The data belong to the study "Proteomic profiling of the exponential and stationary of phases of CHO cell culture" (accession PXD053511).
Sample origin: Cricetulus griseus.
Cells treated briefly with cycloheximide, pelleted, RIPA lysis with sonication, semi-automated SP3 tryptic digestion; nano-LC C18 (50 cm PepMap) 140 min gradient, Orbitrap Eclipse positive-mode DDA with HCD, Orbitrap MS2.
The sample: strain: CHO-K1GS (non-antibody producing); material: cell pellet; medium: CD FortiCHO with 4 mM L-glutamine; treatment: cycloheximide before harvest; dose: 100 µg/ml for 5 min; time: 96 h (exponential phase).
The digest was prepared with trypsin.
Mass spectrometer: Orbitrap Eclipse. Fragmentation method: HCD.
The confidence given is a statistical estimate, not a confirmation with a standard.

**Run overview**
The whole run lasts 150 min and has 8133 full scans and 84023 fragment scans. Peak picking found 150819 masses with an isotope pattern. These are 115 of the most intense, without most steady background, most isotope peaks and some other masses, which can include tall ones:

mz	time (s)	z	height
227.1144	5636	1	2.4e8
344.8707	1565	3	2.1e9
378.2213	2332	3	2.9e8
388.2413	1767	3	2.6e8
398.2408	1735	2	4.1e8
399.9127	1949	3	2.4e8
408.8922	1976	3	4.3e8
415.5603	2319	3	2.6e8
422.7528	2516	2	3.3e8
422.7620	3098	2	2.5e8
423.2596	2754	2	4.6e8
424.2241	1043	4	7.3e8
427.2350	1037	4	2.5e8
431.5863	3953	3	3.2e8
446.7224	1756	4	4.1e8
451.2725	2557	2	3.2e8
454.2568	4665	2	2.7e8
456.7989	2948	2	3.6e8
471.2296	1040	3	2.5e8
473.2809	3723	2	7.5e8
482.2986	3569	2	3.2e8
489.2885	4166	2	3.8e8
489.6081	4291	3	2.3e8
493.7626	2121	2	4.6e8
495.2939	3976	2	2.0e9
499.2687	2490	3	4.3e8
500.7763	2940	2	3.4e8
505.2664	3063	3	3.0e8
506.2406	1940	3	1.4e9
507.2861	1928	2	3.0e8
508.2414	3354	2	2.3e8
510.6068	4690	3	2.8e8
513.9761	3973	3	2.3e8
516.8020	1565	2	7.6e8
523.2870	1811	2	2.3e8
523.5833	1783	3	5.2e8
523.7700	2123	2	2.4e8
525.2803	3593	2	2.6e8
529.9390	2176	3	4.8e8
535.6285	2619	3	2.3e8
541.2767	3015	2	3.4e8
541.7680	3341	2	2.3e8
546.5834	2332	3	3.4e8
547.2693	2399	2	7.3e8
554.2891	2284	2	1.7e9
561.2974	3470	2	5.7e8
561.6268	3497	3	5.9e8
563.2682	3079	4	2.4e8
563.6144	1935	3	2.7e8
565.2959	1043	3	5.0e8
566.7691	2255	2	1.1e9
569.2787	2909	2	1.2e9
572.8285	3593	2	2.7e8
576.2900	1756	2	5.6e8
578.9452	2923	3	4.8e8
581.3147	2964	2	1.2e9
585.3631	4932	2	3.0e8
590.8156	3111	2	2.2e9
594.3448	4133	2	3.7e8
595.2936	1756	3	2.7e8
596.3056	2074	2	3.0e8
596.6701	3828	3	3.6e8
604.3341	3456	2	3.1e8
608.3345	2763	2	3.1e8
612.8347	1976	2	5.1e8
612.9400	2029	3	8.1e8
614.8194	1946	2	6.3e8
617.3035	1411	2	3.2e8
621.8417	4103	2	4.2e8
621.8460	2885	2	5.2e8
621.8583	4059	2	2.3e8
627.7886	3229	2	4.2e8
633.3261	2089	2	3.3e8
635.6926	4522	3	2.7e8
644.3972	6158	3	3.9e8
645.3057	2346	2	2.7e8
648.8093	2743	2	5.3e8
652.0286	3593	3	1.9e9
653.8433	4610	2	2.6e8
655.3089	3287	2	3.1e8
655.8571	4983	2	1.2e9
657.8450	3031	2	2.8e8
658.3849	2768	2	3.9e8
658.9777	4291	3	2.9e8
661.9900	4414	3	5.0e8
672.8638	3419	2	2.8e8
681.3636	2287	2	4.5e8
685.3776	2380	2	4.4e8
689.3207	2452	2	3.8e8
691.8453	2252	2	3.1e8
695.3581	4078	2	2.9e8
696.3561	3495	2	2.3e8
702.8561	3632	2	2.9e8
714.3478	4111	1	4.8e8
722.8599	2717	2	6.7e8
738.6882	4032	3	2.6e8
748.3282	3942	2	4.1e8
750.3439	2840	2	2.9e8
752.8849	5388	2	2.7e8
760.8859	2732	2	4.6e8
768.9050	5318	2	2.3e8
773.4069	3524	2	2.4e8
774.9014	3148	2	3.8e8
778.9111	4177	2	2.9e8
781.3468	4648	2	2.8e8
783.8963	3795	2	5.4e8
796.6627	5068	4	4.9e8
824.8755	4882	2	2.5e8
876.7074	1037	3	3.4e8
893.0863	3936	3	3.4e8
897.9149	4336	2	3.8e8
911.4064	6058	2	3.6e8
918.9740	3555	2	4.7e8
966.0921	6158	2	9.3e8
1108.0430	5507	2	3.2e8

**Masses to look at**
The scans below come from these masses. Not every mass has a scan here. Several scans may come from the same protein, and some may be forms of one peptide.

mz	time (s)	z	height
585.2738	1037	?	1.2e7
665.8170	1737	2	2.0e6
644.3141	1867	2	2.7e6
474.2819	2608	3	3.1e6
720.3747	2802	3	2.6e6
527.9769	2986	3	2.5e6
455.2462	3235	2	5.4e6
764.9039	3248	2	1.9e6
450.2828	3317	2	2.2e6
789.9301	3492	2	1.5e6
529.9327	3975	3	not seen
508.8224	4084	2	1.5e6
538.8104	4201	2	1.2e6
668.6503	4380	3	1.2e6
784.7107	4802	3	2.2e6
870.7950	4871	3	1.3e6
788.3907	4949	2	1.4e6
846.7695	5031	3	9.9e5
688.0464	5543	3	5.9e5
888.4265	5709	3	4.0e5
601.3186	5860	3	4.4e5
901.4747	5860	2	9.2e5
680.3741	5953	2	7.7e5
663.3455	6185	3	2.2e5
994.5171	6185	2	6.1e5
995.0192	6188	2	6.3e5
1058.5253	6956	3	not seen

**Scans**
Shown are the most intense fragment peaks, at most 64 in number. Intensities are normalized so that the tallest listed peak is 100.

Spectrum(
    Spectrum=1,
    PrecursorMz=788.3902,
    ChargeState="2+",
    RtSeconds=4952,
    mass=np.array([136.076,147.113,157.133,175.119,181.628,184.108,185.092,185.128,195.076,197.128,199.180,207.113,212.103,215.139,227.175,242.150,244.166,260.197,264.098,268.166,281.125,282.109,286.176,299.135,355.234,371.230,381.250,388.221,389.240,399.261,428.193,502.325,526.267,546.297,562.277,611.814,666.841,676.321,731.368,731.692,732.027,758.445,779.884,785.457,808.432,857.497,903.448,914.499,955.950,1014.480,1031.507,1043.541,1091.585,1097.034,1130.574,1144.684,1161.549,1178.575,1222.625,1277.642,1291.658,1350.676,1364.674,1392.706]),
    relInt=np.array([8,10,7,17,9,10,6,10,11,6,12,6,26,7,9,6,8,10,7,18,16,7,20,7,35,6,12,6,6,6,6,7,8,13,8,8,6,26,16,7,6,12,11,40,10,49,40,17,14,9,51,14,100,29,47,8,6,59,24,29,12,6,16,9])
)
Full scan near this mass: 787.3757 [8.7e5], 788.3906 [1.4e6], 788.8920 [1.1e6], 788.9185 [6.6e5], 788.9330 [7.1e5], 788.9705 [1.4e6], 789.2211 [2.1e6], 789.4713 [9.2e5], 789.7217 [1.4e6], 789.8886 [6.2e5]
Proposed peptide: NPSFSEEPWLEIK (firm, 99%)
Source protein: Nesprin-2 (Syne2, A0A8C2MA03)
Peak annotations: 1130.574 = y_9 | 785.457 = y_6 | 1277.642 = y_10 | 212.103 = b_2 | 914.499 = y_7 | 1364.674 = y_11 | 281.125 = b_3-H2O | 731.368 = y_12^2 | 1043.541 = y_8 | 195.076 = b_2-NH3 | 147.113 = y_1 | 260.197 = y_2 | 184.108 = a_2 | 526.267 = int(EPWL) | 282.109 = b_3-NH3 | 502.325 = y_4 | 299.135 = b_3 | 389.240 = y_3 | 371.230 = y_3-H2O | 428.193 = b_4-H2O
Looks chimeric with: ALTLFQNINNC(cam)LR, charge 2, m/z 788.92; its peaks: 175.119 = y_1 | 185.128 = b_2 | 286.176 = b_3 | 399.261 = b_4 | 562.277 = y_4 | 676.321 = y_5 | 903.448 = y_7 | 1031.507 = y_8 | 1178.575 = y_9 | 1291.658 = y_10 | 1392.706 = y_11

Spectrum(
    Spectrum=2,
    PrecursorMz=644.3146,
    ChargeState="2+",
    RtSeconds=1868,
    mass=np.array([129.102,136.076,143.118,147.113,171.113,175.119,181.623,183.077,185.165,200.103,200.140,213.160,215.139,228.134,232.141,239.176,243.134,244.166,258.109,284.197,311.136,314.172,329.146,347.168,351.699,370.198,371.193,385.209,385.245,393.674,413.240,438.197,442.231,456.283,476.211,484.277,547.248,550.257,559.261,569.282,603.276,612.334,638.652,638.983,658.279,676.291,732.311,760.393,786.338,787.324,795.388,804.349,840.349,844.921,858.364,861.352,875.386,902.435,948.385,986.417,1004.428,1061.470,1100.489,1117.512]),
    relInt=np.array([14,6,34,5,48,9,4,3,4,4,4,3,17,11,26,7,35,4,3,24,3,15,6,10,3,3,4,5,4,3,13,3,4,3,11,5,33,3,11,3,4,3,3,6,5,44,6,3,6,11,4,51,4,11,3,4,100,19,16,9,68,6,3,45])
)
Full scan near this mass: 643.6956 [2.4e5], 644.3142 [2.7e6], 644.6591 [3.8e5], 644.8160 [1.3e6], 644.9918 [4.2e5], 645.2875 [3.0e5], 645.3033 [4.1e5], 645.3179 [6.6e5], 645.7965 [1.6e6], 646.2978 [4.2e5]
Proposed peptide: AVLEAQEAEDGR (firm, 99%)
Source protein: Nesprin-2 (Syne2, A0A8C2MA03)
Peak annotations: 875.386 = y_8 | 1004.428 = y_9 | 804.349 = y_7 | 171.113 = b_2 | 1117.512 = y_10 | 676.291 = y_6 | 243.134 = int(LE) | 143.118 = a_2 | 547.248 = y_5 | 232.141 = y_2 | 284.197 = b_3 | 215.139 = int(LE-CO) | 314.172 = int(LEA) | 413.240 = b_4 | 476.211 = y_4 | 559.261 = y_10^2 | 787.324 = y_7-NH3 | 347.168 = y_3 | 986.417 = y_9-H2O | 175.119 = y_1 | 786.338 = y_7-H2O | 329.146 = int(EAQ) | 658.279 = y_6-H2O | 484.277 = b_5 | 385.245 = a_4 | 185.165 = int(VL-CO) | 200.103 = int(AQ) | 795.388 = b_8-NH3 | 442.231 = int(LEAQ) | 456.283 = a_5 | 213.160 = int(VL) | 393.674 = y_7-H2O^2 | 438.197 = y_8^2 | 550.257 = y_10-H2O^2 | 311.136 = int(EAQ-H2O) | 858.364 = y_8-NH3 | 258.109 = int(QE) | 1100.489 = y_10-NH3 | 612.334 = b_6

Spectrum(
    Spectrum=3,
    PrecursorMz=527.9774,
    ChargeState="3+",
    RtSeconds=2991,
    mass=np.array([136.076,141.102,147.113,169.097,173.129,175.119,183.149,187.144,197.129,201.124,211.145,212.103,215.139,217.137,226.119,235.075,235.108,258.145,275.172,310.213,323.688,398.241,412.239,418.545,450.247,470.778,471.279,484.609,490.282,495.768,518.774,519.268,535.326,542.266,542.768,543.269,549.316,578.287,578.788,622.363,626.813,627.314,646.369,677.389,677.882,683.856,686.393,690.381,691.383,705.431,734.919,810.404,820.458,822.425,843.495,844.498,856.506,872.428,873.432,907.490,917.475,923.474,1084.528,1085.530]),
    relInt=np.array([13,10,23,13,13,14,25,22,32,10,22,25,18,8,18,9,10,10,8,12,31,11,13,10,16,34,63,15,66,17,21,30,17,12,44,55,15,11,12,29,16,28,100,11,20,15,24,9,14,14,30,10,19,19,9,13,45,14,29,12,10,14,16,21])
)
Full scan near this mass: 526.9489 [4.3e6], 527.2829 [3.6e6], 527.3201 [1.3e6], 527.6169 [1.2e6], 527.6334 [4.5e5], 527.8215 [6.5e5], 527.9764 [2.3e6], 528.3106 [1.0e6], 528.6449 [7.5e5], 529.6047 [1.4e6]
Proposed peptide: LPQTGTKPLPVFQR (firm, 99%)
Source protein: Nesprin-2 (Syne2, A0A8C2MA03)
Peak annotations: 646.369 = y_5 | 490.282 = y_13^3 | 856.506 = y_7 | 323.688 = y_5^2 | 734.919 = y_13^2 | 622.363 = y_11^2 | 183.149 = a_2 | 686.393 = y_12^2 | 211.145 = b_2 | 677.882 = y_12-NH3^2 | 450.247 = y_3 | 549.316 = y_4 | 175.119 = y_1 | 412.239 = b_8^2 | 310.213 = int(LPV) | 677.389 = y_12-H2O^2

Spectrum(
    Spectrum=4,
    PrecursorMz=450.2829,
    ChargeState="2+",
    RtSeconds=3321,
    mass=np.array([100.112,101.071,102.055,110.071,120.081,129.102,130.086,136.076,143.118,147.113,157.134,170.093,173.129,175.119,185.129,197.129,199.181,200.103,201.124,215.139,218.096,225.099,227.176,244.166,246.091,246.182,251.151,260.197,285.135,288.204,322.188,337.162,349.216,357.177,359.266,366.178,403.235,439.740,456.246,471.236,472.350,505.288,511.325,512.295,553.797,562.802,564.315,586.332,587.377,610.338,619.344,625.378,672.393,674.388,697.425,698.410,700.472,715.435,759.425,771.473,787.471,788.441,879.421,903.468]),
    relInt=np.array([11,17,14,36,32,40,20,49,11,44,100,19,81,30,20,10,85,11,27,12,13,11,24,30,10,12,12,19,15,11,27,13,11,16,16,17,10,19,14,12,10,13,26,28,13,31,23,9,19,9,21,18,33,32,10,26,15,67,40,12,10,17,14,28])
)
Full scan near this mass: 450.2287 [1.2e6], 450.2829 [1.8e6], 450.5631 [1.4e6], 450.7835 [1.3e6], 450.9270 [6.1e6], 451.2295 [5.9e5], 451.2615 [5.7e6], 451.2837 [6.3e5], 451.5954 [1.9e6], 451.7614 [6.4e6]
Proposed peptide: AIQDIVLK (firm, 99%)
Source protein: Nesprin-2 (Syne2, A0A8C2MA03)
Peak annotations: 157.134 = a_2 | 715.435 = y_6 | 147.113 = y_1 | 129.102 = y_1-H2O | 698.410 = y_6-NH3 | 130.086 = y_1-NH3 | 185.129 = b_2 | 587.377 = y_5 | 260.197 = y_2 | 101.071 = imm. Q | 357.177 = int(IQD) | 359.266 = y_3 | 456.246 = int(QDIV) | 349.216 = y_6-H2O^2 | 472.350 = y_4 | 697.425 = y_6-H2O

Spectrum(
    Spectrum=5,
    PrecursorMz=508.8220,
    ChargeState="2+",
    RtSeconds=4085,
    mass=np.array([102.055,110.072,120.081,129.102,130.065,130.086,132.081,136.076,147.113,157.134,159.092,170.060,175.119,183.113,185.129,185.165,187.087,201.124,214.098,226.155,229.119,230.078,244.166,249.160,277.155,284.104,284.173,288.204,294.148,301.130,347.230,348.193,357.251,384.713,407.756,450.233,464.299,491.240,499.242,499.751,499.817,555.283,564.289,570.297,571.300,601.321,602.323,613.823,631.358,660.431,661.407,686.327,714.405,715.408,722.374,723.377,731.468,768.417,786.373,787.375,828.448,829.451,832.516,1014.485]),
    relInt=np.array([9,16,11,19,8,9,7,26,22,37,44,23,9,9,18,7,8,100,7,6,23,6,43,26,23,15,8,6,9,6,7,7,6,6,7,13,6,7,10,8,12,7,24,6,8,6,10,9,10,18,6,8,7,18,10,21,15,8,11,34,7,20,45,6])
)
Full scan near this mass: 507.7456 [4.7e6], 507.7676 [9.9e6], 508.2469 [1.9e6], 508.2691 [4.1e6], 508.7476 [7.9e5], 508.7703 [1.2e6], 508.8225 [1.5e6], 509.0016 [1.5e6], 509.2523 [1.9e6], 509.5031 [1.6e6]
Proposed peptide: ALTASLLSIK (firm, 99%)
Source protein: Nesprin-2 (Syne2, A0A8C2MA03)
Peak annotations: 832.516 = y_8 | 157.134 = a_2 | 147.113 = y_1 | 129.102 = y_1-H2O | 185.129 = b_2 | 660.431 = y_6 | 731.468 = y_7 | 499.817 = precursor-H2O^2 | 130.086 = y_1-NH3 | 347.230 = y_3 | 407.756 = y_8-H2O^2 | 464.299 = y_9-H2O^2
Looks chimeric with: WNLDELPK, charge 2, m/z 507.77; its peaks: 244.166 = y_2 | 301.130 = b_2 | 357.251 = y_3 | 601.321 = y_5 | 714.405 = y_6 | 828.448 = y_7

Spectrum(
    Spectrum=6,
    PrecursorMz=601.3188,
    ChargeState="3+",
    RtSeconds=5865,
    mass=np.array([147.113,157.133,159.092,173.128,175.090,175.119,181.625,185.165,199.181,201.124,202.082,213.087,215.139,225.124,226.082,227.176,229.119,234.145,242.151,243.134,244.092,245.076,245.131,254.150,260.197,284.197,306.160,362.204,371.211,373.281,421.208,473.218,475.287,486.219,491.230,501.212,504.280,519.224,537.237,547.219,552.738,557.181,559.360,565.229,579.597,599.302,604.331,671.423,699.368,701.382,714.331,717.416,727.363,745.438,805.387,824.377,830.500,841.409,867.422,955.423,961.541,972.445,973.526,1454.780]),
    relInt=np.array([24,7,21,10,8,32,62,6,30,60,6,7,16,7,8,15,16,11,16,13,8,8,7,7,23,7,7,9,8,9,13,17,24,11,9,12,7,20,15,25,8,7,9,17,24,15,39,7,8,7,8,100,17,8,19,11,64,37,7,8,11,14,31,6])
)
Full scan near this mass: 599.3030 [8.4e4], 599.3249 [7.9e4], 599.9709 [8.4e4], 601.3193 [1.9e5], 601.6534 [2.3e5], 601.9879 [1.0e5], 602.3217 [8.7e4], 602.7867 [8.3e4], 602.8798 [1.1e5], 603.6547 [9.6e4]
Proposed peptide: LQEDLQNMLLELQSK (firm, 99%)
Source protein: Nesprin-2 (Syne2, A0A8C2MA03)
Peak annotations: 717.416 = y_6 | 830.500 = y_7 | 604.331 = y_5 | 841.409 = b_7 | 475.287 = y_4 | 147.113 = y_1 | 727.363 = b_6 | 242.151 = b_2 | 599.302 = b_5 | 972.445 = b_8 | 486.219 = b_4 | 824.377 = b_7-NH3 | 961.541 = y_8 | 234.145 = y_2 | 362.204 = y_3 | 699.368 = a_6 | 955.423 = b_8-NH3 | 225.124 = b_2-NH3

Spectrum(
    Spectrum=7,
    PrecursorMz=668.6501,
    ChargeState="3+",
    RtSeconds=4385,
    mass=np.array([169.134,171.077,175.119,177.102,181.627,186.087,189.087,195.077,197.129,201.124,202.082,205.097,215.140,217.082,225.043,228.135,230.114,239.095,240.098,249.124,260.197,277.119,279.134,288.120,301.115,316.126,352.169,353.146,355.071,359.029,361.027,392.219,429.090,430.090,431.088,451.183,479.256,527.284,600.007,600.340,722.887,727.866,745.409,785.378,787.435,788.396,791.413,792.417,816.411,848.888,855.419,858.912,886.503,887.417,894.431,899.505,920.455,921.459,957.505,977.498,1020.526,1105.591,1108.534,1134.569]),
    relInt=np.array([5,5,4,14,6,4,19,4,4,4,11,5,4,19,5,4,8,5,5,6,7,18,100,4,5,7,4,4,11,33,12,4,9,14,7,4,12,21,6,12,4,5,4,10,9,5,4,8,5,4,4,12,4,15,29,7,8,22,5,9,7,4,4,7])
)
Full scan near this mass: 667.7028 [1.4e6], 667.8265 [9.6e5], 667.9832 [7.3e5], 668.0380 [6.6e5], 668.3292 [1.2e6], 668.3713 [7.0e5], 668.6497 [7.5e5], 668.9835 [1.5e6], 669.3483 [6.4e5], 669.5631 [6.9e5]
Proposed peptide: SEAFDDSFKESEMLQLK (good, 90%)
Source protein: Nesprin-2 (Syne2, A0A8C2MA03)
Peak annotations: 894.431 = y_15^2 | 217.082 = b_2 | 189.087 = a_2 | 858.912 = y_14^2 | 785.378 = y_13^2 | 977.498 = y_8 | 260.197 = y_2 | 727.866 = y_12^2 | 288.120 = b_3 | 1105.591 = y_9

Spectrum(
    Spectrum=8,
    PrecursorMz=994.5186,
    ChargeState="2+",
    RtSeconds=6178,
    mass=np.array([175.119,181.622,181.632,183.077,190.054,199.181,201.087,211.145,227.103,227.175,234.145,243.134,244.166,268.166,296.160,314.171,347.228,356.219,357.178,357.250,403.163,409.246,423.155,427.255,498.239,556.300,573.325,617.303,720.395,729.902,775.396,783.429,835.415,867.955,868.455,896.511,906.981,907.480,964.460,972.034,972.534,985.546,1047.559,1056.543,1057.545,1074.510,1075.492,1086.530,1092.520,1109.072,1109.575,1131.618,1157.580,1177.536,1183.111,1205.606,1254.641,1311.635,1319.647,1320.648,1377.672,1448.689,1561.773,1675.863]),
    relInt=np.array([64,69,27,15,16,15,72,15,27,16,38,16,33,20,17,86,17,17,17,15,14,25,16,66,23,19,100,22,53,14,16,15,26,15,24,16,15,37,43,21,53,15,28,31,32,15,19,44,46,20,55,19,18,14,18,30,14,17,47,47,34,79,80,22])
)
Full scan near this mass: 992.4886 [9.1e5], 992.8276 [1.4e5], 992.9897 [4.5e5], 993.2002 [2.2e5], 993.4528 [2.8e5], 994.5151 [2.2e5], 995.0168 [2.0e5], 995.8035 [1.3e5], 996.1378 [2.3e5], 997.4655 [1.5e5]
Proposed peptide: EAIILENLQEDFPEISK (firm, 99%)
Source protein: Nesprin-2 (Syne2, A0A8C2MA03)
Peak annotations: 573.325 = y_5 | 314.171 = b_3 | 1561.773 = y_13 | 1448.689 = y_12 | 201.087 = b_2 | 427.255 = b_4 | 720.395 = y_6 | 1320.648 = y_11 iso1 | 1319.647 = y_11 | 1092.520 = y_9 | 964.460 = y_8 | 234.145 = y_2 | 1205.606 = y_10 | 227.103 = int(PE) | 835.415 = y_7 | 409.246 = b_4-H2O | 1075.492 = y_9-NH3 | 556.300 = y_5-NH3 | 357.178 = int(LEN) | 356.219 = int(ILE) | 347.228 = y_3 | 296.160 = b_3-H2O | 896.511 = b_8 | 243.134 = int(LE) | 227.175 = int(II) | 783.429 = b_7 | 199.181 = int(II-CO) | 1074.510 = y_9-H2O | 183.077 = b_2-H2O

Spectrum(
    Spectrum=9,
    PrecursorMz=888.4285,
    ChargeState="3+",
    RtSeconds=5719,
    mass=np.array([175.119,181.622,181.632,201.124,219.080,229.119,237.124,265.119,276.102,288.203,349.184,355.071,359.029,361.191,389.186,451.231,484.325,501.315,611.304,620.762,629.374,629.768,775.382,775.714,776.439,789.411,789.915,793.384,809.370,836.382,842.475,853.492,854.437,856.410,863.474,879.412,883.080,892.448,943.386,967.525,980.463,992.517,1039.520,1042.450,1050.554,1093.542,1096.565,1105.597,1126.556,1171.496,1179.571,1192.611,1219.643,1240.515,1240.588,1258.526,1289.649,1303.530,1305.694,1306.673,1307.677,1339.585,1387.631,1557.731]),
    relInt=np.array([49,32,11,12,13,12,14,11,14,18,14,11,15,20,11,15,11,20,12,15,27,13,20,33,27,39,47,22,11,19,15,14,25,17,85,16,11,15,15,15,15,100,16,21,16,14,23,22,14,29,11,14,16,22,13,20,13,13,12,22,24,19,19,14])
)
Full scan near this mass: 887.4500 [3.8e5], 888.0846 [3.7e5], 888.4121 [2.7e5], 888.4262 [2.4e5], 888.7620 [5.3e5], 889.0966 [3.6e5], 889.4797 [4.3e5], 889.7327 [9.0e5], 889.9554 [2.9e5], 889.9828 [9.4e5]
Proposed peptide: TEDTLHMDVESVSNLESFQNVLR (firm, 99%)
Source protein: Nesprin-2 (Syne2, A0A8C2MA03)
Peak annotations: 992.517 = y_8 | 863.474 = y_7 | 175.119 = y_1 | 1171.496 = b_10 | 776.439 = y_6 | 629.374 = y_5 | 1307.677 = y_11 iso1 | 1306.673 = y_11 | 1105.597 = y_9 | 1240.515 = b_11-H2O | 1042.450 = b_9 | 501.315 = y_4 | 1258.526 = b_11 | 836.382 = b_15^2 | 1339.585 = b_12-H2O | 288.203 = y_2 | 1219.643 = y_10 | 620.762 = b_11-H2O^2 | 943.386 = b_8 | 629.768 = b_11^2 | 1289.649 = y_11-NH3 | 229.119 = int(VE) | 201.124 = int(VE-CO)

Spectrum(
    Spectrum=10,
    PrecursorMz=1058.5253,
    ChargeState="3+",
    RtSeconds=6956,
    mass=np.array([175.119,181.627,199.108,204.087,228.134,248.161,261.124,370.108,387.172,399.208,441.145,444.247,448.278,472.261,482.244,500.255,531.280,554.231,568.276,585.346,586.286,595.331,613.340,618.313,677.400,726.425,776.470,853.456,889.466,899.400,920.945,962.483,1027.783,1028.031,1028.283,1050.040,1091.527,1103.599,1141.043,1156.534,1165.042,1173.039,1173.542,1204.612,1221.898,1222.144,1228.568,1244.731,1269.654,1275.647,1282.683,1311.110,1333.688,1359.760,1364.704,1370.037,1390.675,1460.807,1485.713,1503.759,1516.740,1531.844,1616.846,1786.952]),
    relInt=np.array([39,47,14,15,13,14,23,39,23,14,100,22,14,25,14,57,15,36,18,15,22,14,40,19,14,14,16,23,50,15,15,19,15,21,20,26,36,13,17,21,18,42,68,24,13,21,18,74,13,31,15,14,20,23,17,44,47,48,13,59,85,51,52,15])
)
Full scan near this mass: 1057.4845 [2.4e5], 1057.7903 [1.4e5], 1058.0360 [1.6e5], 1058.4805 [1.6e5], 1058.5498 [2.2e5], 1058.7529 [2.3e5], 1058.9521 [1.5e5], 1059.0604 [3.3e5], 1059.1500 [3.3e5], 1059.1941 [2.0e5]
Proposed peptide: C(cam)KQ(-nh3)EELQSAVTDIQNLTETLGTISSPEAK (speculative, 20%); or C(cam)KQEELQ(-nh3)SAVTDIQNLTETLGTISSPEAK (speculative, 20%); or something unlisted (tentative, 60%)
The site of the modification is ambiguous.
Source protein: Nesprin-2 (Syne2, A0A8C2MA03), if the peptide is right
Peak annotations (top candidate): 889.466 = y_9 | 444.247 = y_4 | 1156.534 = b_10 | 1333.688 = y_13 | 962.483 = y_27^3 | 618.313 = y_6 | 899.400 = b_7 | 531.280 = y_5 | 920.945 = b_16^2 | 1103.599 = y_11

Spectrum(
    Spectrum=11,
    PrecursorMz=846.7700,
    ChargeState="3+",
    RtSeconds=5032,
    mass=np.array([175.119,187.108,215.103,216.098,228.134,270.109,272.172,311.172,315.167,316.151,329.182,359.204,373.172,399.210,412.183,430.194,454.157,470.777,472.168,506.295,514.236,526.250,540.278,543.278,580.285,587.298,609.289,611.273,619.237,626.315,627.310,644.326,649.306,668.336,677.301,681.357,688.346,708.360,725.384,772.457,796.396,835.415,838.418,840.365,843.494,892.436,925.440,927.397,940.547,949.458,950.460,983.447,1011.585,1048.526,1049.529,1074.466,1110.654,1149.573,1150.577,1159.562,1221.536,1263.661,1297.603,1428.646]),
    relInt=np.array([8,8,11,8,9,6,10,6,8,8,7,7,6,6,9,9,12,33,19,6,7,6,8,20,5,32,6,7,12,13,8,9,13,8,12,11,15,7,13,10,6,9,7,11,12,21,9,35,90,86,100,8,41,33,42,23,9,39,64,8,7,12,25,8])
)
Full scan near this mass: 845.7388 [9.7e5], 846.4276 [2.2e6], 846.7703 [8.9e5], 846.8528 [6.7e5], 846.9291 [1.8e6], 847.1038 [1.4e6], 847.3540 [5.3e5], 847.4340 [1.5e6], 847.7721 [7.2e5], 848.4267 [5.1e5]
Proposed peptide: LNSPQQQEGSLDMVAPAAELQAIK (firm, 99%)
Source protein: Nesprin-2 (Syne2, A0A8C2MA03)
Peak annotations: 940.547 = y_9 | 1011.585 = y_10 | 470.777 = y_9^2 | 1297.603 = b_12 | 843.494 = y_8 | 772.457 = y_7 | 925.440 = b_8 | 228.134 = b_2 | 1110.654 = y_11 | 668.336 = b_6 | 540.278 = b_5 | 1428.646 = b_13 | 315.167 = b_3 | 506.295 = y_10^2 | 373.172 = int(GSLD) | 796.396 = b_7 | 311.172 = int(APAA)
Looks chimeric with: DVTNLTVGGFTPMSPR, charge 2, m/z 846.43; its peaks: 175.119 = y_1 | 215.103 = b_2 | 272.172 = y_2 | 316.151 = b_3 | 359.204 = y_3 | 430.194 = b_4 | 543.278 = b_5 | 587.298 = y_5 | 644.326 = b_6 | 688.346 = y_6 | 835.415 = y_7 | 892.436 = y_8 | 949.458 = y_9 | 1048.526 = y_10 | 1149.573 = y_11

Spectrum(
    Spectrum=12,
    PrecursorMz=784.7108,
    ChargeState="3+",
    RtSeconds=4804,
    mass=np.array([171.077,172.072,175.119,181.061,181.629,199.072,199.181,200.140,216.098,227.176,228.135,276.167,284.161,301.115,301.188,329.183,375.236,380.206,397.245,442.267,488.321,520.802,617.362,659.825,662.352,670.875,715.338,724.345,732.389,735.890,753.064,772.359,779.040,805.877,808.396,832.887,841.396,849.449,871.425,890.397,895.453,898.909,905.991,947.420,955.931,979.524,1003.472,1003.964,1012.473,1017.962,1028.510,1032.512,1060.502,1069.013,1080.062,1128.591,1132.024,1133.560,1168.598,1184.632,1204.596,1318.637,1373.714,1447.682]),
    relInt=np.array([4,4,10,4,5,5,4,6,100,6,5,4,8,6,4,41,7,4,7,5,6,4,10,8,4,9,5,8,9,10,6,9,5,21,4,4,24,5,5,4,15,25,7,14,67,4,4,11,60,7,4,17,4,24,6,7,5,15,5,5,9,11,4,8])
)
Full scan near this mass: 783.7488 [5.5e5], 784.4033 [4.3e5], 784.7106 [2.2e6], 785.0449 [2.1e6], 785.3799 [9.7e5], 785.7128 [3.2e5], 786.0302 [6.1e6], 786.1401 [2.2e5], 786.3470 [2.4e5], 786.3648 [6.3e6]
Proposed peptide: TNILNDAYENATHYDEIVTR (firm, 99%)
Source protein: Nesprin-2 (Syne2, A0A8C2MA03)
Peak annotations: 216.098 = b_2 | 955.931 = y_16^2 | 1012.473 = y_17^2 | 329.183 = b_3 | 898.909 = y_15^2 | 841.396 = y_14^2 | 1069.013 = y_18^2 | 805.877 = y_13^2 | 1032.512 = y_8 | 895.453 = y_7 | 1133.560 = y_9 | 947.420 = y_16-NH3^2 | 1318.637 = y_11 | 1003.964 = y_17-NH3^2 | 175.119 = y_1 | 617.362 = y_5 | 1204.596 = y_10 | 732.389 = y_6 | 724.345 = y_12^2 | 1447.682 = y_12 | 659.825 = y_11^2 | 375.236 = y_3 | 488.321 = y_4 | 301.115 = int(NDA) | 200.140 = int(NI-CO) | 227.176 = int(IL) | 442.267 = b_4 | 199.072 = b_2-NH3 | 779.040 = precursor-NH3^3 | 228.135 = int(NI) | 715.338 = y_12-H2O^2 | 1003.472 = y_17-H2O^2 | 890.397 = y_15-NH3^2 | 276.167 = y_2 | 1060.502 = y_18-NH3^2 | 301.188 = a_3 | 199.181 = int(IL-CO) | 832.887 = y_14-NH3^2

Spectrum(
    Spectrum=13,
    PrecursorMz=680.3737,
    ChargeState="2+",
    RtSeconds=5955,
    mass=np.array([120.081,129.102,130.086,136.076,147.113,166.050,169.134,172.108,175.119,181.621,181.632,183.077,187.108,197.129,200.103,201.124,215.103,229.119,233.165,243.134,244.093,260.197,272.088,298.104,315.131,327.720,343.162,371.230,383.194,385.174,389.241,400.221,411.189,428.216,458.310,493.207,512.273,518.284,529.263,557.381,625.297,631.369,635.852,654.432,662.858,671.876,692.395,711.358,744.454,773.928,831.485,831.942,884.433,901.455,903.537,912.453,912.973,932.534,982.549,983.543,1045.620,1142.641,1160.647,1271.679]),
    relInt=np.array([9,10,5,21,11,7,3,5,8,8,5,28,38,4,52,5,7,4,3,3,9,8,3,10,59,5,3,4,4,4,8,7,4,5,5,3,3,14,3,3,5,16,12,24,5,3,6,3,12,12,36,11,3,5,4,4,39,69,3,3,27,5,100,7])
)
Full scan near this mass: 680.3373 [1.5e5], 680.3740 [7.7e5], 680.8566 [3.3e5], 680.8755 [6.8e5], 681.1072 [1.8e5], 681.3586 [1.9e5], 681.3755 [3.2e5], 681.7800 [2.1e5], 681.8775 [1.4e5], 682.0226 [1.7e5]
Proposed peptide: AQDLTSLLEELK (firm, 99%)
Source protein: Nesprin-2 (Syne2, A0A8C2MA03)
Peak annotations: 1160.647 = y_10 | 932.534 = y_8 | 315.131 = b_3 | 200.103 = b_2 | 831.485 = y_7 | 183.077 = b_2-NH3 | 1045.620 = y_9 | 631.369 = y_5 | 518.284 = y_4 | 744.454 = y_6 | 635.852 = y_11-H2O^2 | 147.113 = y_1 | 129.102 = y_1-H2O | 298.104 = b_3-NH3 | 244.093 = int(QD) | 260.197 = y_2 | 389.241 = y_3 | 400.221 = a_4 | 1271.679 = y_11-NH3 | 201.124 = int(SL) | 1142.641 = y_10-H2O | 428.216 = b_4 | 130.086 = y_1-NH3 | 172.108 = a_2 | 411.189 = b_4-NH3 | 371.230 = y_3-H2O | 229.119 = int(DL) | 243.134 = int(LE) | 529.263 = b_5

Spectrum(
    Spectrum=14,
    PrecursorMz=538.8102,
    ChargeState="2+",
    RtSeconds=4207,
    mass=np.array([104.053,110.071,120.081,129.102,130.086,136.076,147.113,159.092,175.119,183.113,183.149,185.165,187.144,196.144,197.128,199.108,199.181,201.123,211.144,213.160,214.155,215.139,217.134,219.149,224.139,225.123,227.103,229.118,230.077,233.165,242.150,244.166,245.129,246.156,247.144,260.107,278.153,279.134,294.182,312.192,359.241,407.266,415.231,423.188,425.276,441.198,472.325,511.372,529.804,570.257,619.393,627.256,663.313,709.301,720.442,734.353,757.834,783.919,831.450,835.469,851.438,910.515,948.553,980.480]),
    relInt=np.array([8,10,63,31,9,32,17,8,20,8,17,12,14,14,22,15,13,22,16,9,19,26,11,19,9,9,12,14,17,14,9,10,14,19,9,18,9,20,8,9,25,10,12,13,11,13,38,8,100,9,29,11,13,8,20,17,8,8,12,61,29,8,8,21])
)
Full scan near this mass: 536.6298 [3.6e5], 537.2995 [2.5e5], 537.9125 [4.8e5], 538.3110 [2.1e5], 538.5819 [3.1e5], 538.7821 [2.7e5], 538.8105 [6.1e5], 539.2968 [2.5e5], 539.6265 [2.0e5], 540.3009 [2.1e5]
Proposed peptide: QLDTFLIAR (firm, 99%)
Source protein: Nesprin-2 (Syne2, A0A8C2MA03)
Peak annotations: 529.804 = precursor-H2O^2 | 120.081 = imm. F | 835.469 = y_7 | 472.325 = y_4 | 619.393 = y_5 | 359.241 = y_3 | 201.123 = int(LD-CO) | 175.119 = y_1 | 720.442 = y_6 | 214.155 = a_2 | 246.156 = y_2 | 229.118 = int(LD) | 441.198 = b_4-NH3 | 225.123 = b_2-NH3 | 224.139 = b_2-H2O | 242.150 = b_2 | 948.553 = y_8

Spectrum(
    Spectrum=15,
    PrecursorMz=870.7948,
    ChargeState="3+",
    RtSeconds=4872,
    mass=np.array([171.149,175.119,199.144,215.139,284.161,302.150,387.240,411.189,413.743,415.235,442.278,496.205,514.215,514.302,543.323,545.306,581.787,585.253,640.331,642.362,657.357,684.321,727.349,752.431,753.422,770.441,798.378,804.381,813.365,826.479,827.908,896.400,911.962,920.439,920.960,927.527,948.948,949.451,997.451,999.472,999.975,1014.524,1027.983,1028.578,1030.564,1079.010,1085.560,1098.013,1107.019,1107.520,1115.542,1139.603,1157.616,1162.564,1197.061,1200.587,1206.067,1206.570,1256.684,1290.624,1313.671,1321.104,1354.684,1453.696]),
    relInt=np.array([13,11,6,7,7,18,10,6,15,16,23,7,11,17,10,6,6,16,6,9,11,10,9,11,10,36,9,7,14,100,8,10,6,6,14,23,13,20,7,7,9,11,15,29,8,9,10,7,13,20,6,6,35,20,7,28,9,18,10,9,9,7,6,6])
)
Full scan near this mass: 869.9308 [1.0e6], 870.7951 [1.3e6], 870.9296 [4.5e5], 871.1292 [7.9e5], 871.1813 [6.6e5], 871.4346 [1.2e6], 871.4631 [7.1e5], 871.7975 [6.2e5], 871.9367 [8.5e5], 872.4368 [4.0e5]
Proposed peptide: ITSIQNIPEGTEAVETTPALQEIR (good, 90%)
Source protein: Nesprin-2 (Syne2, A0A8C2MA03)
Peak annotations: 826.479 = y_7 | 770.441 = b_7 | 1157.616 = y_10 | 1028.578 = y_9 | 927.527 = y_8 | 585.253 = int(PEGTEA) | 413.743 = y_7^2 | 514.215 = int(PEGTE) | 657.357 = b_6 | 175.119 = y_1 | 752.431 = b_7-H2O | 753.422 = b_7-NH3 | 1256.684 = y_11 | 284.161 = b_3-H2O | 215.139 = b_2 | 545.306 = y_4 | 640.331 = b_6-NH3 | 1139.603 = y_10-H2O | 1354.684 = b_13 | 911.962 = y_17-H2O^2

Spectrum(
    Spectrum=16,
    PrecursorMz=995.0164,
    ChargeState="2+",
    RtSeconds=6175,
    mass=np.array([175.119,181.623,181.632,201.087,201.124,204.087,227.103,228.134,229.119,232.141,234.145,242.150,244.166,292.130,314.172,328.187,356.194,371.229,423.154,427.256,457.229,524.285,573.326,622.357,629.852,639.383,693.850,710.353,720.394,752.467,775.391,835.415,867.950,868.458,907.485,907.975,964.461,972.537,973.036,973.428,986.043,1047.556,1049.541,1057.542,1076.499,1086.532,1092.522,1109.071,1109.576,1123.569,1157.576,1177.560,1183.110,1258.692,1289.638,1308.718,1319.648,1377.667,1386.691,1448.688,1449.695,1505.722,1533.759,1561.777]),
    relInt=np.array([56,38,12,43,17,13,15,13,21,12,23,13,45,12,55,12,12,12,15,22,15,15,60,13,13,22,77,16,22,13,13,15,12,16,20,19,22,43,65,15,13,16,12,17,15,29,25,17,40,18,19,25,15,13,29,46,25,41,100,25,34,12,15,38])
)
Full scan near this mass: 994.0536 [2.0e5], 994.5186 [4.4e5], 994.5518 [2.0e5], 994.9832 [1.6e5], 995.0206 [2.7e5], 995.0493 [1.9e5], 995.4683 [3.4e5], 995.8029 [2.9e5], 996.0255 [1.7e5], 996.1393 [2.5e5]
Proposed peptide: EAIILENLQEDFPEISK with an M+1 precursor (firm, 98%)
Source protein: Nesprin-2 (Syne2, A0A8C2MA03)
Peak annotations: 573.326 = y_5 | 314.172 = b_3 | 201.087 = b_2 | 1561.777 = y_13 | 1449.695 = y_12 iso1 | 1092.522 = y_9 | 1319.648 = y_11 | 1448.688 = y_12 | 234.145 = y_2 | 720.394 = y_6 | 427.256 = b_4 | 964.461 = y_8 | 835.415 = y_7 | 356.194 = int(NLQ)

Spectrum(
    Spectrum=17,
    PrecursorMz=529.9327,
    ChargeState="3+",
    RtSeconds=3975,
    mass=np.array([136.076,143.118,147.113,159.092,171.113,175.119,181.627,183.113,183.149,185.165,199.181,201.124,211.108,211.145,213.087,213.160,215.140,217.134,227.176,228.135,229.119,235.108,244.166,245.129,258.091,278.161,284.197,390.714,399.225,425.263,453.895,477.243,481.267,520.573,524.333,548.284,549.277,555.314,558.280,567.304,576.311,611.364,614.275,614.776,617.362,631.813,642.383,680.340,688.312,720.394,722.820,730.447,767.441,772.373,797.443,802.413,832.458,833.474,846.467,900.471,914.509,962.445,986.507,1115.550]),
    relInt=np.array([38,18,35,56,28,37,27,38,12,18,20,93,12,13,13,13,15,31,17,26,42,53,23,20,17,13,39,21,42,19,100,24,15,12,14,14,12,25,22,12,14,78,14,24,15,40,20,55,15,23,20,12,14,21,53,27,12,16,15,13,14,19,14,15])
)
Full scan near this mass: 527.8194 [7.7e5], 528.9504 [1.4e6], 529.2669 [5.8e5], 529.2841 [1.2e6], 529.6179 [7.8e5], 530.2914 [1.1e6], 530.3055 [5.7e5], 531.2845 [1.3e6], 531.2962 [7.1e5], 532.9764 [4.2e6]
Proposed peptide: EVPFETLSHWNTK (firm, 99%)
Source protein: Nesprin-2 (Syne2, A0A8C2MA03)
Peak annotations: 453.895 = y_11^3 | 201.124 = a_2 | 159.092 = imm. W | 680.340 = y_11^2 | 229.119 = b_2 | 631.813 = y_10^2 | 147.113 = y_1 | 558.280 = y_9^2 | 772.373 = y_6 | 1115.550 = y_9 | 986.507 = y_8 | 548.284 = y_4 | 211.108 = b_2-H2O | 549.277 = y_9-H2O^2

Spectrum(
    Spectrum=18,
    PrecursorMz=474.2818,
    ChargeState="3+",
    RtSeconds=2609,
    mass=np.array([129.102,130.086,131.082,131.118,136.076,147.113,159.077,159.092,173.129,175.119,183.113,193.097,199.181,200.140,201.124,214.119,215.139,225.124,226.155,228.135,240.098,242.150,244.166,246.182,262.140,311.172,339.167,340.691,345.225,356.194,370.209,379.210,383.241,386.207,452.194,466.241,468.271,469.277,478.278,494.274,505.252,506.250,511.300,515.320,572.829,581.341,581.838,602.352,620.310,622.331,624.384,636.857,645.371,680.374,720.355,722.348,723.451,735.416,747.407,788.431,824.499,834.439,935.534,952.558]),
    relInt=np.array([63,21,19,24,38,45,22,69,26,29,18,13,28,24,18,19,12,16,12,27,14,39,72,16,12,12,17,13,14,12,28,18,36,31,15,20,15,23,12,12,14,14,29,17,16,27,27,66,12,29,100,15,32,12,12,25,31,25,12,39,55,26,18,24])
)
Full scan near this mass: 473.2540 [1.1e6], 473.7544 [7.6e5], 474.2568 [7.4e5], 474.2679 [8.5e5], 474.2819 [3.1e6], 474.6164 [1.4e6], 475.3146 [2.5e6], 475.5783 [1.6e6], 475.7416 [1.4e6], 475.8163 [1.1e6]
Proposed peptide: IQQVQTVLQHVK (firm, 99%)
Source protein: Nesprin-2 (Syne2, A0A8C2MA03)
Peak annotations: 624.384 = y_5 | 129.102 = y_1-H2O | 824.499 = y_7 | 147.113 = y_1 | 242.150 = b_2 | 383.241 = y_3 | 645.371 = y_11-H2O^2 | 723.451 = y_6 | 511.300 = y_4 | 370.209 = b_3 | 581.838 = y_10-NH3^2 | 581.341 = y_10-H2O^2 | 952.558 = y_8 | 469.277 = b_4 | 130.086 = y_1-NH3 | 935.534 = y_8-NH3 | 379.210 = int(LQH) | 225.124 = b_2-NH3 | 246.182 = y_2 | 680.374 = b_6-H2O | 356.194 = int(QQV) | 494.274 = y_4-NH3 | 478.278 = int(VLQH)

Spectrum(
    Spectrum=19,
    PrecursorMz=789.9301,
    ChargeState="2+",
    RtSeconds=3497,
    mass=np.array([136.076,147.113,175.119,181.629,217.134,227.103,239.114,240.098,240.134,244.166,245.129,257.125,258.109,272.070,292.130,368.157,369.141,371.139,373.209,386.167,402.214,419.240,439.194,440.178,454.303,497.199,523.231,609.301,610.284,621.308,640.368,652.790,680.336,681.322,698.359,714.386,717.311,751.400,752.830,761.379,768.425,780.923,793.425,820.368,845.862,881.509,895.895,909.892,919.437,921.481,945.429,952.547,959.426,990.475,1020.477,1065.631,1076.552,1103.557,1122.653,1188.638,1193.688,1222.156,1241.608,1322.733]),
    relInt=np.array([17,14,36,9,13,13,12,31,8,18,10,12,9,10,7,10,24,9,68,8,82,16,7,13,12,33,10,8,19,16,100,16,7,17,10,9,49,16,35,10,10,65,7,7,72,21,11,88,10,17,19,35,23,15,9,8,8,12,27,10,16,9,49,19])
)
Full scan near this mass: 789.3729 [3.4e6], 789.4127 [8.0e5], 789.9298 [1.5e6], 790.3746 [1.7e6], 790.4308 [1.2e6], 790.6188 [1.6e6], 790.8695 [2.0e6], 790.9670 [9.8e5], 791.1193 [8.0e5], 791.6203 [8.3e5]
Proposed peptide: QQEAGLALQPGLPEK (firm, 99%)
Source protein: Nesprin-2 (Syne2, A0A8C2MA03)
Peak annotations: 640.368 = y_6 | 373.209 = y_3 | 780.923 = precursor-H2O^2 | 952.547 = y_9 | 497.199 = b_5-NH3 | 240.098 = b_2-NH3 | 1122.653 = y_11 | 369.141 = b_3-NH3 | 881.509 = y_8 | 1322.733 = y_13 | 610.284 = b_6-NH3 | 681.322 = b_7-NH3 | 921.481 = b_9-H2O | 1193.688 = y_12 | 751.400 = y_7-NH3 | 147.113 = y_1 | 440.178 = b_4-NH3 | 227.103 = int(PE) | 239.114 = b_2-H2O | 257.125 = b_2 | 368.157 = b_3-H2O | 1188.638 = b_12-H2O | 768.425 = y_7 | 258.109 = int(QE) | 1065.631 = y_10 | 609.301 = b_6-H2O | 386.167 = b_3 | 439.194 = b_4-H2O | 680.336 = b_7-H2O | 793.425 = b_8-H2O

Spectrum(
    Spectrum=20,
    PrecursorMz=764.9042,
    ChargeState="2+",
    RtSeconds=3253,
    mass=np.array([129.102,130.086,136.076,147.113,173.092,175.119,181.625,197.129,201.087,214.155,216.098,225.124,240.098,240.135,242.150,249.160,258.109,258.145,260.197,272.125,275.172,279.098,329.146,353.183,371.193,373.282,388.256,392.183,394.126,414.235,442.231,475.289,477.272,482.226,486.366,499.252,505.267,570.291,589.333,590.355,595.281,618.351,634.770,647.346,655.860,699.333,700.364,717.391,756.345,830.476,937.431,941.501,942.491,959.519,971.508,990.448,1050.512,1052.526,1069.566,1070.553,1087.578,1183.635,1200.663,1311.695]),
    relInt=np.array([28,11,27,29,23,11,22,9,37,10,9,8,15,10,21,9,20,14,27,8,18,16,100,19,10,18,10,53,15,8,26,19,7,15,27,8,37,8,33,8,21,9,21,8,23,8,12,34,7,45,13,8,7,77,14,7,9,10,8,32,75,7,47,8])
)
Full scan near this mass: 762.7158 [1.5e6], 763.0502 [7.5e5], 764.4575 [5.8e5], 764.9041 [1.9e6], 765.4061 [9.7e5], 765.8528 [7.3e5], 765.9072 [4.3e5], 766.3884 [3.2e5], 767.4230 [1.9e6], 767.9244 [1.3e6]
Proposed peptide: AEQLQELQNSLQK (firm, 99%)
Source protein: Nesprin-2 (Syne2, A0A8C2MA03)
Peak annotations: 329.146 = b_3 | 959.519 = y_8 | 1087.578 = y_9 | 1200.663 = y_10 | 830.476 = y_7 | 201.087 = b_2 | 717.391 = y_6 | 589.333 = y_5 | 1070.553 = y_9-NH3 | 147.113 = y_1 | 129.102 = y_1-H2O | 442.231 = b_4 | 655.860 = y_11-H2O^2 | 173.092 = a_2 | 242.150 = int(QL) | 258.109 = int(EQ) | 475.289 = y_4 | 353.183 = int(EQL-H2O) | 275.172 = y_2 | 240.098 = int(EQ-H2O) | 258.145 = y_2-NH3 | 700.364 = y_6-NH3 | 130.086 = y_1-NH3 | 214.155 = int(QL-CO) | 371.193 = int(EQL) | 388.256 = y_3 | 699.333 = b_6 | 570.291 = b_5 | 414.235 = a_4 | 499.252 = int(EQLQ) | 1069.566 = y_9-H2O | 941.501 = y_8-H2O | 1311.695 = y_11-NH3 | 1183.635 = y_10-NH3 | 942.491 = y_8-NH3

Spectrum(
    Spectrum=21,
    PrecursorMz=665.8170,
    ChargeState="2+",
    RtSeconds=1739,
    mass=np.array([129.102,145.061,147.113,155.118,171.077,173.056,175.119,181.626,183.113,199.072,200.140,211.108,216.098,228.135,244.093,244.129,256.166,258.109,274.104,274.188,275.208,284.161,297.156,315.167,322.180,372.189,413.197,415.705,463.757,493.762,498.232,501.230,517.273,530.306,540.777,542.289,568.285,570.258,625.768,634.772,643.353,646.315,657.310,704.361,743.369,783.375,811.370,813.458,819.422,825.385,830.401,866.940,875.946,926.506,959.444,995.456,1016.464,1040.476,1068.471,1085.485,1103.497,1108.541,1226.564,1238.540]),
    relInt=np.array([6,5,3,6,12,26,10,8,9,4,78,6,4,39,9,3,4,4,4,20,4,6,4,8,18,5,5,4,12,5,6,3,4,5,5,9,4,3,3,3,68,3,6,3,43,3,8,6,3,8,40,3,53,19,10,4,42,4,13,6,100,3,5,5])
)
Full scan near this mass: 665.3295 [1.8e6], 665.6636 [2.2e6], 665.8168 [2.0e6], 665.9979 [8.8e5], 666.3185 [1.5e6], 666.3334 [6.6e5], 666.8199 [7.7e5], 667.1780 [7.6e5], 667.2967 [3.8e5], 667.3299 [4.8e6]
Proposed peptide: NLSGESPEQDVR (firm, 99%)
Source protein: Nesprin-2 (Syne2, A0A8C2MA03)
Peak annotations: 1103.497 = y_10 | 200.140 = a_2 | 743.369 = y_6 | 1016.464 = y_9 | 830.401 = y_7 | 228.135 = b_2 | 274.188 = y_2 | 959.444 = y_8 | 175.119 = y_1 | 244.093 = int(QD) | 315.167 = b_3 | 211.108 = b_2-NH3 | 1085.485 = y_10-H2O | 372.189 = b_4 | 145.061 = int(SG) | 274.104 = int(SGE) | 415.705 = y_7^2 | 297.156 = b_3-H2O | 216.098 = int(QD-CO) | 258.109 = int(EQ) | 517.273 = y_4 | 501.230 = b_5 | 570.258 = b_6-H2O | 646.315 = y_5

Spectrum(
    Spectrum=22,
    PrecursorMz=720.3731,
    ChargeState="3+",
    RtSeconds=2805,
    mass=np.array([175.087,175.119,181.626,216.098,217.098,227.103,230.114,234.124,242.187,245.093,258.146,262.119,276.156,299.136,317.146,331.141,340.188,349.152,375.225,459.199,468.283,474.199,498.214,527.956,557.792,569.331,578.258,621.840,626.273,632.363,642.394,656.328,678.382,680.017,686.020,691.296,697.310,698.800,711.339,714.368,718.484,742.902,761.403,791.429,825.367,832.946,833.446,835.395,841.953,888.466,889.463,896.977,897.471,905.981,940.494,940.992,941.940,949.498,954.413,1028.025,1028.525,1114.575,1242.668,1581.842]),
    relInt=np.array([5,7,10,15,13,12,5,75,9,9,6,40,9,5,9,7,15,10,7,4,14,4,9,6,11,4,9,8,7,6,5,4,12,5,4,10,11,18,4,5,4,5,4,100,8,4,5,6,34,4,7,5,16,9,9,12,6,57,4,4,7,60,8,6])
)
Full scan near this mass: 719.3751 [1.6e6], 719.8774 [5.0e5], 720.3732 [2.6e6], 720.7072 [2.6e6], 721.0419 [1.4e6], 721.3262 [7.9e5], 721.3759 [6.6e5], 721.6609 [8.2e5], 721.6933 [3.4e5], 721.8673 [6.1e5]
Proposed peptide: NFSQTPELKPQQEGSIVEK (firm, 99%)
Source protein: Nesprin-2 (Syne2, A0A8C2MA03)
Peak annotations: 791.429 = y_14^2 | 234.124 = a_2 | 1114.575 = y_10 | 949.498 = y_17^2 | 262.119 = b_2 | 841.953 = y_15^2 | 897.471 = y_16-NH3^2 | 340.188 = int(PEL) | 216.098 = int(SQ) | 468.283 = int(PELK) | 940.992 = y_17-NH3^2 | 678.382 = y_12^2 | 227.103 = int(PE) | 557.792 = y_10^2 | 349.152 = b_3 | 905.981 = y_16^2 | 940.494 = y_17-H2O^2 | 317.146 = int(SQT) | 276.156 = y_2 | 245.093 = b_2-NH3 | 578.258 = b_5 | 242.187 = int(LK) | 1242.668 = y_11 | 621.840 = y_11^2 | 375.225 = y_3 | 331.141 = b_3-H2O | 889.463 = y_8 | 258.146 = y_2-H2O | 632.363 = y_6 | 1581.842 = y_14 | 896.977 = y_16-H2O^2 | 714.368 = precursor-H2O^3 | 299.136 = int(SQT-H2O) | 833.446 = y_15-NH3^2 | 742.902 = y_13^2 | 230.114 = int(QT) | 459.199 = b_4-H2O | 761.403 = y_7 | 832.946 = y_15-H2O^2

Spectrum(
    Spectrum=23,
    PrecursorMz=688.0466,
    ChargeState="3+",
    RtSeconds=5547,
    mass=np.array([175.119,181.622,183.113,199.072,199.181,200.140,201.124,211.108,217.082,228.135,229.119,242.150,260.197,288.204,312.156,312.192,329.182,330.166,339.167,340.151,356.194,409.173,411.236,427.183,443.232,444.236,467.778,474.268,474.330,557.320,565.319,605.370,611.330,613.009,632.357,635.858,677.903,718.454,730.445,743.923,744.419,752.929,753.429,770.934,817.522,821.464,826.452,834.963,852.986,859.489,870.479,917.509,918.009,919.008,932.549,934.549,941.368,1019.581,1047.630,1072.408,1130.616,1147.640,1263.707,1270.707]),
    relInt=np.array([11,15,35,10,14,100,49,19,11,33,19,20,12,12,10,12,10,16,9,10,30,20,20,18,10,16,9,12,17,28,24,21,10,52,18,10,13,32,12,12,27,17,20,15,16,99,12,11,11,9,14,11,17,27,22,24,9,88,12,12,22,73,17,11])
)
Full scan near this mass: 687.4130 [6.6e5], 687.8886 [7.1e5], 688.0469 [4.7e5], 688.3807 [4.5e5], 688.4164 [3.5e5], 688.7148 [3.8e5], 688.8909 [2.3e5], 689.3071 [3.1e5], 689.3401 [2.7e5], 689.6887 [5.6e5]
Proposed peptide: EVESIQLSELLPLHGEIR (firm, 99%)
Source protein: Nesprin-2 (Syne2, A0A8C2MA03)
Peak annotations: 821.464 = y_7 | 201.124 = a_2 | 744.419 = y_13-NH3^2 | 934.549 = y_8 | 753.429 = y_13^2 iso1 | 411.236 = y_7^2 | 211.108 = b_2-H2O | 229.119 = b_2 | 427.183 = b_4-H2O | 632.357 = y_11^2 | 1263.707 = y_11 | 752.929 = y_13^2 | 918.009 = y_16^2 iso1 | 330.166 = a_3 | 1047.630 = y_9 | 743.923 = y_13-H2O^2 | 288.204 = y_2 | 474.268 = y_4 | 175.119 = y_1 | 852.986 = y_15^2 | 917.509 = y_16^2 | 611.330 = y_5 | 340.151 = b_3-H2O | 329.182 = int(SIQ) | 467.778 = y_8^2
Looks chimeric with: NLQSDVLMTIIK, charge 2, m/z 687.89; its peaks: 228.135 = b_2 | 260.197 = y_2 | 356.194 = b_3 | 474.330 = y_4 | 605.370 = y_5 | 718.454 = y_6 | 817.522 = y_7 | 932.549 = y_8 | 1019.581 = y_9 | 1147.640 = y_10

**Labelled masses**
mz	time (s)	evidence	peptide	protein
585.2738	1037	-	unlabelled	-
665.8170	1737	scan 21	NLSGESPEQDVR	Syne2
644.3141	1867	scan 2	AVLEAQEAEDGR	Syne2
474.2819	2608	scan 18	IQQVQTVLQHVK	Syne2
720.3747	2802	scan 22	NFSQTPELKPQQEGSIVEK	Syne2
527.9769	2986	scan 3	LPQTGTKPLPVFQR	Syne2
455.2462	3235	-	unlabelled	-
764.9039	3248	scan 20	AEQLQELQNSLQK	Syne2
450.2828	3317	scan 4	AIQDIVLK	Syne2
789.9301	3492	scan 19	QQEAGLALQPGLPEK	Syne2
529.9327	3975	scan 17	EVPFETLSHWNTK	Syne2
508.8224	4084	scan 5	ALTASLLSIK	Syne2
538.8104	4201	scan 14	QLDTFLIAR	Syne2
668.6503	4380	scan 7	SEAFDDSFKESEMLQLK	Syne2
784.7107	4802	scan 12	TNILNDAYENATHYDEIVTR	Syne2
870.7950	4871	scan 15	ITSIQNIPEGTEAVETTPALQEIR	Syne2
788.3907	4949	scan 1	NPSFSEEPWLEIK	Syne2
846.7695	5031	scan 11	LNSPQQQEGSLDMVAPAAELQAIK	Syne2
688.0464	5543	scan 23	EVESIQLSELLPLHGEIR	Syne2
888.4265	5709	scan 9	TEDTLHMDVESVSNLESFQNVLR	Syne2
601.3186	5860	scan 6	LQEDLQNMLLELQSK	Syne2
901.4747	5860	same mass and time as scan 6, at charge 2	LQEDLQNMLLELQSK	Syne2
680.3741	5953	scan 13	AQDLTSLLEELK	Syne2
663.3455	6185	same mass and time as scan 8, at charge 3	EAIILENLQEDFPEISK	Syne2
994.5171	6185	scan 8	EAIILENLQEDFPEISK	Syne2
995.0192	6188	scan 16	EAIILENLQEDFPEISK with an M+1 precursor	Syne2
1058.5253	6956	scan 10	C(cam)KQ(-nh3)EELQSAVTDIQNLTETLGTISSPEAK (only a guess)	Syne2, if the peptide is right

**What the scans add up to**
- Scans 1, 2, 3, 4, 5, 6, 7, 8, 9, 11, 12, 13, 14, 15, 16, 17, 18, 19, 20, 21, 22 and 23: 21 peptides of Nesprin-2 (Syne2, A0A8C2MA03). These scans cover residues 614-626, 782-804, 831-842, 1086-1104, 1296-1303, 1888-1899, 2161-2175, 2189-2200, 2212-2224, 2650-2673, 2955-2972, 3035-3043, 3106-3122, 3131-3145, 3246-3265, 3343-3354, 3403-3412, 3479-3495, 3533-3556, 3616-3628 and 3954-3967 of its 6909 residues. Scan 10 may belong here too.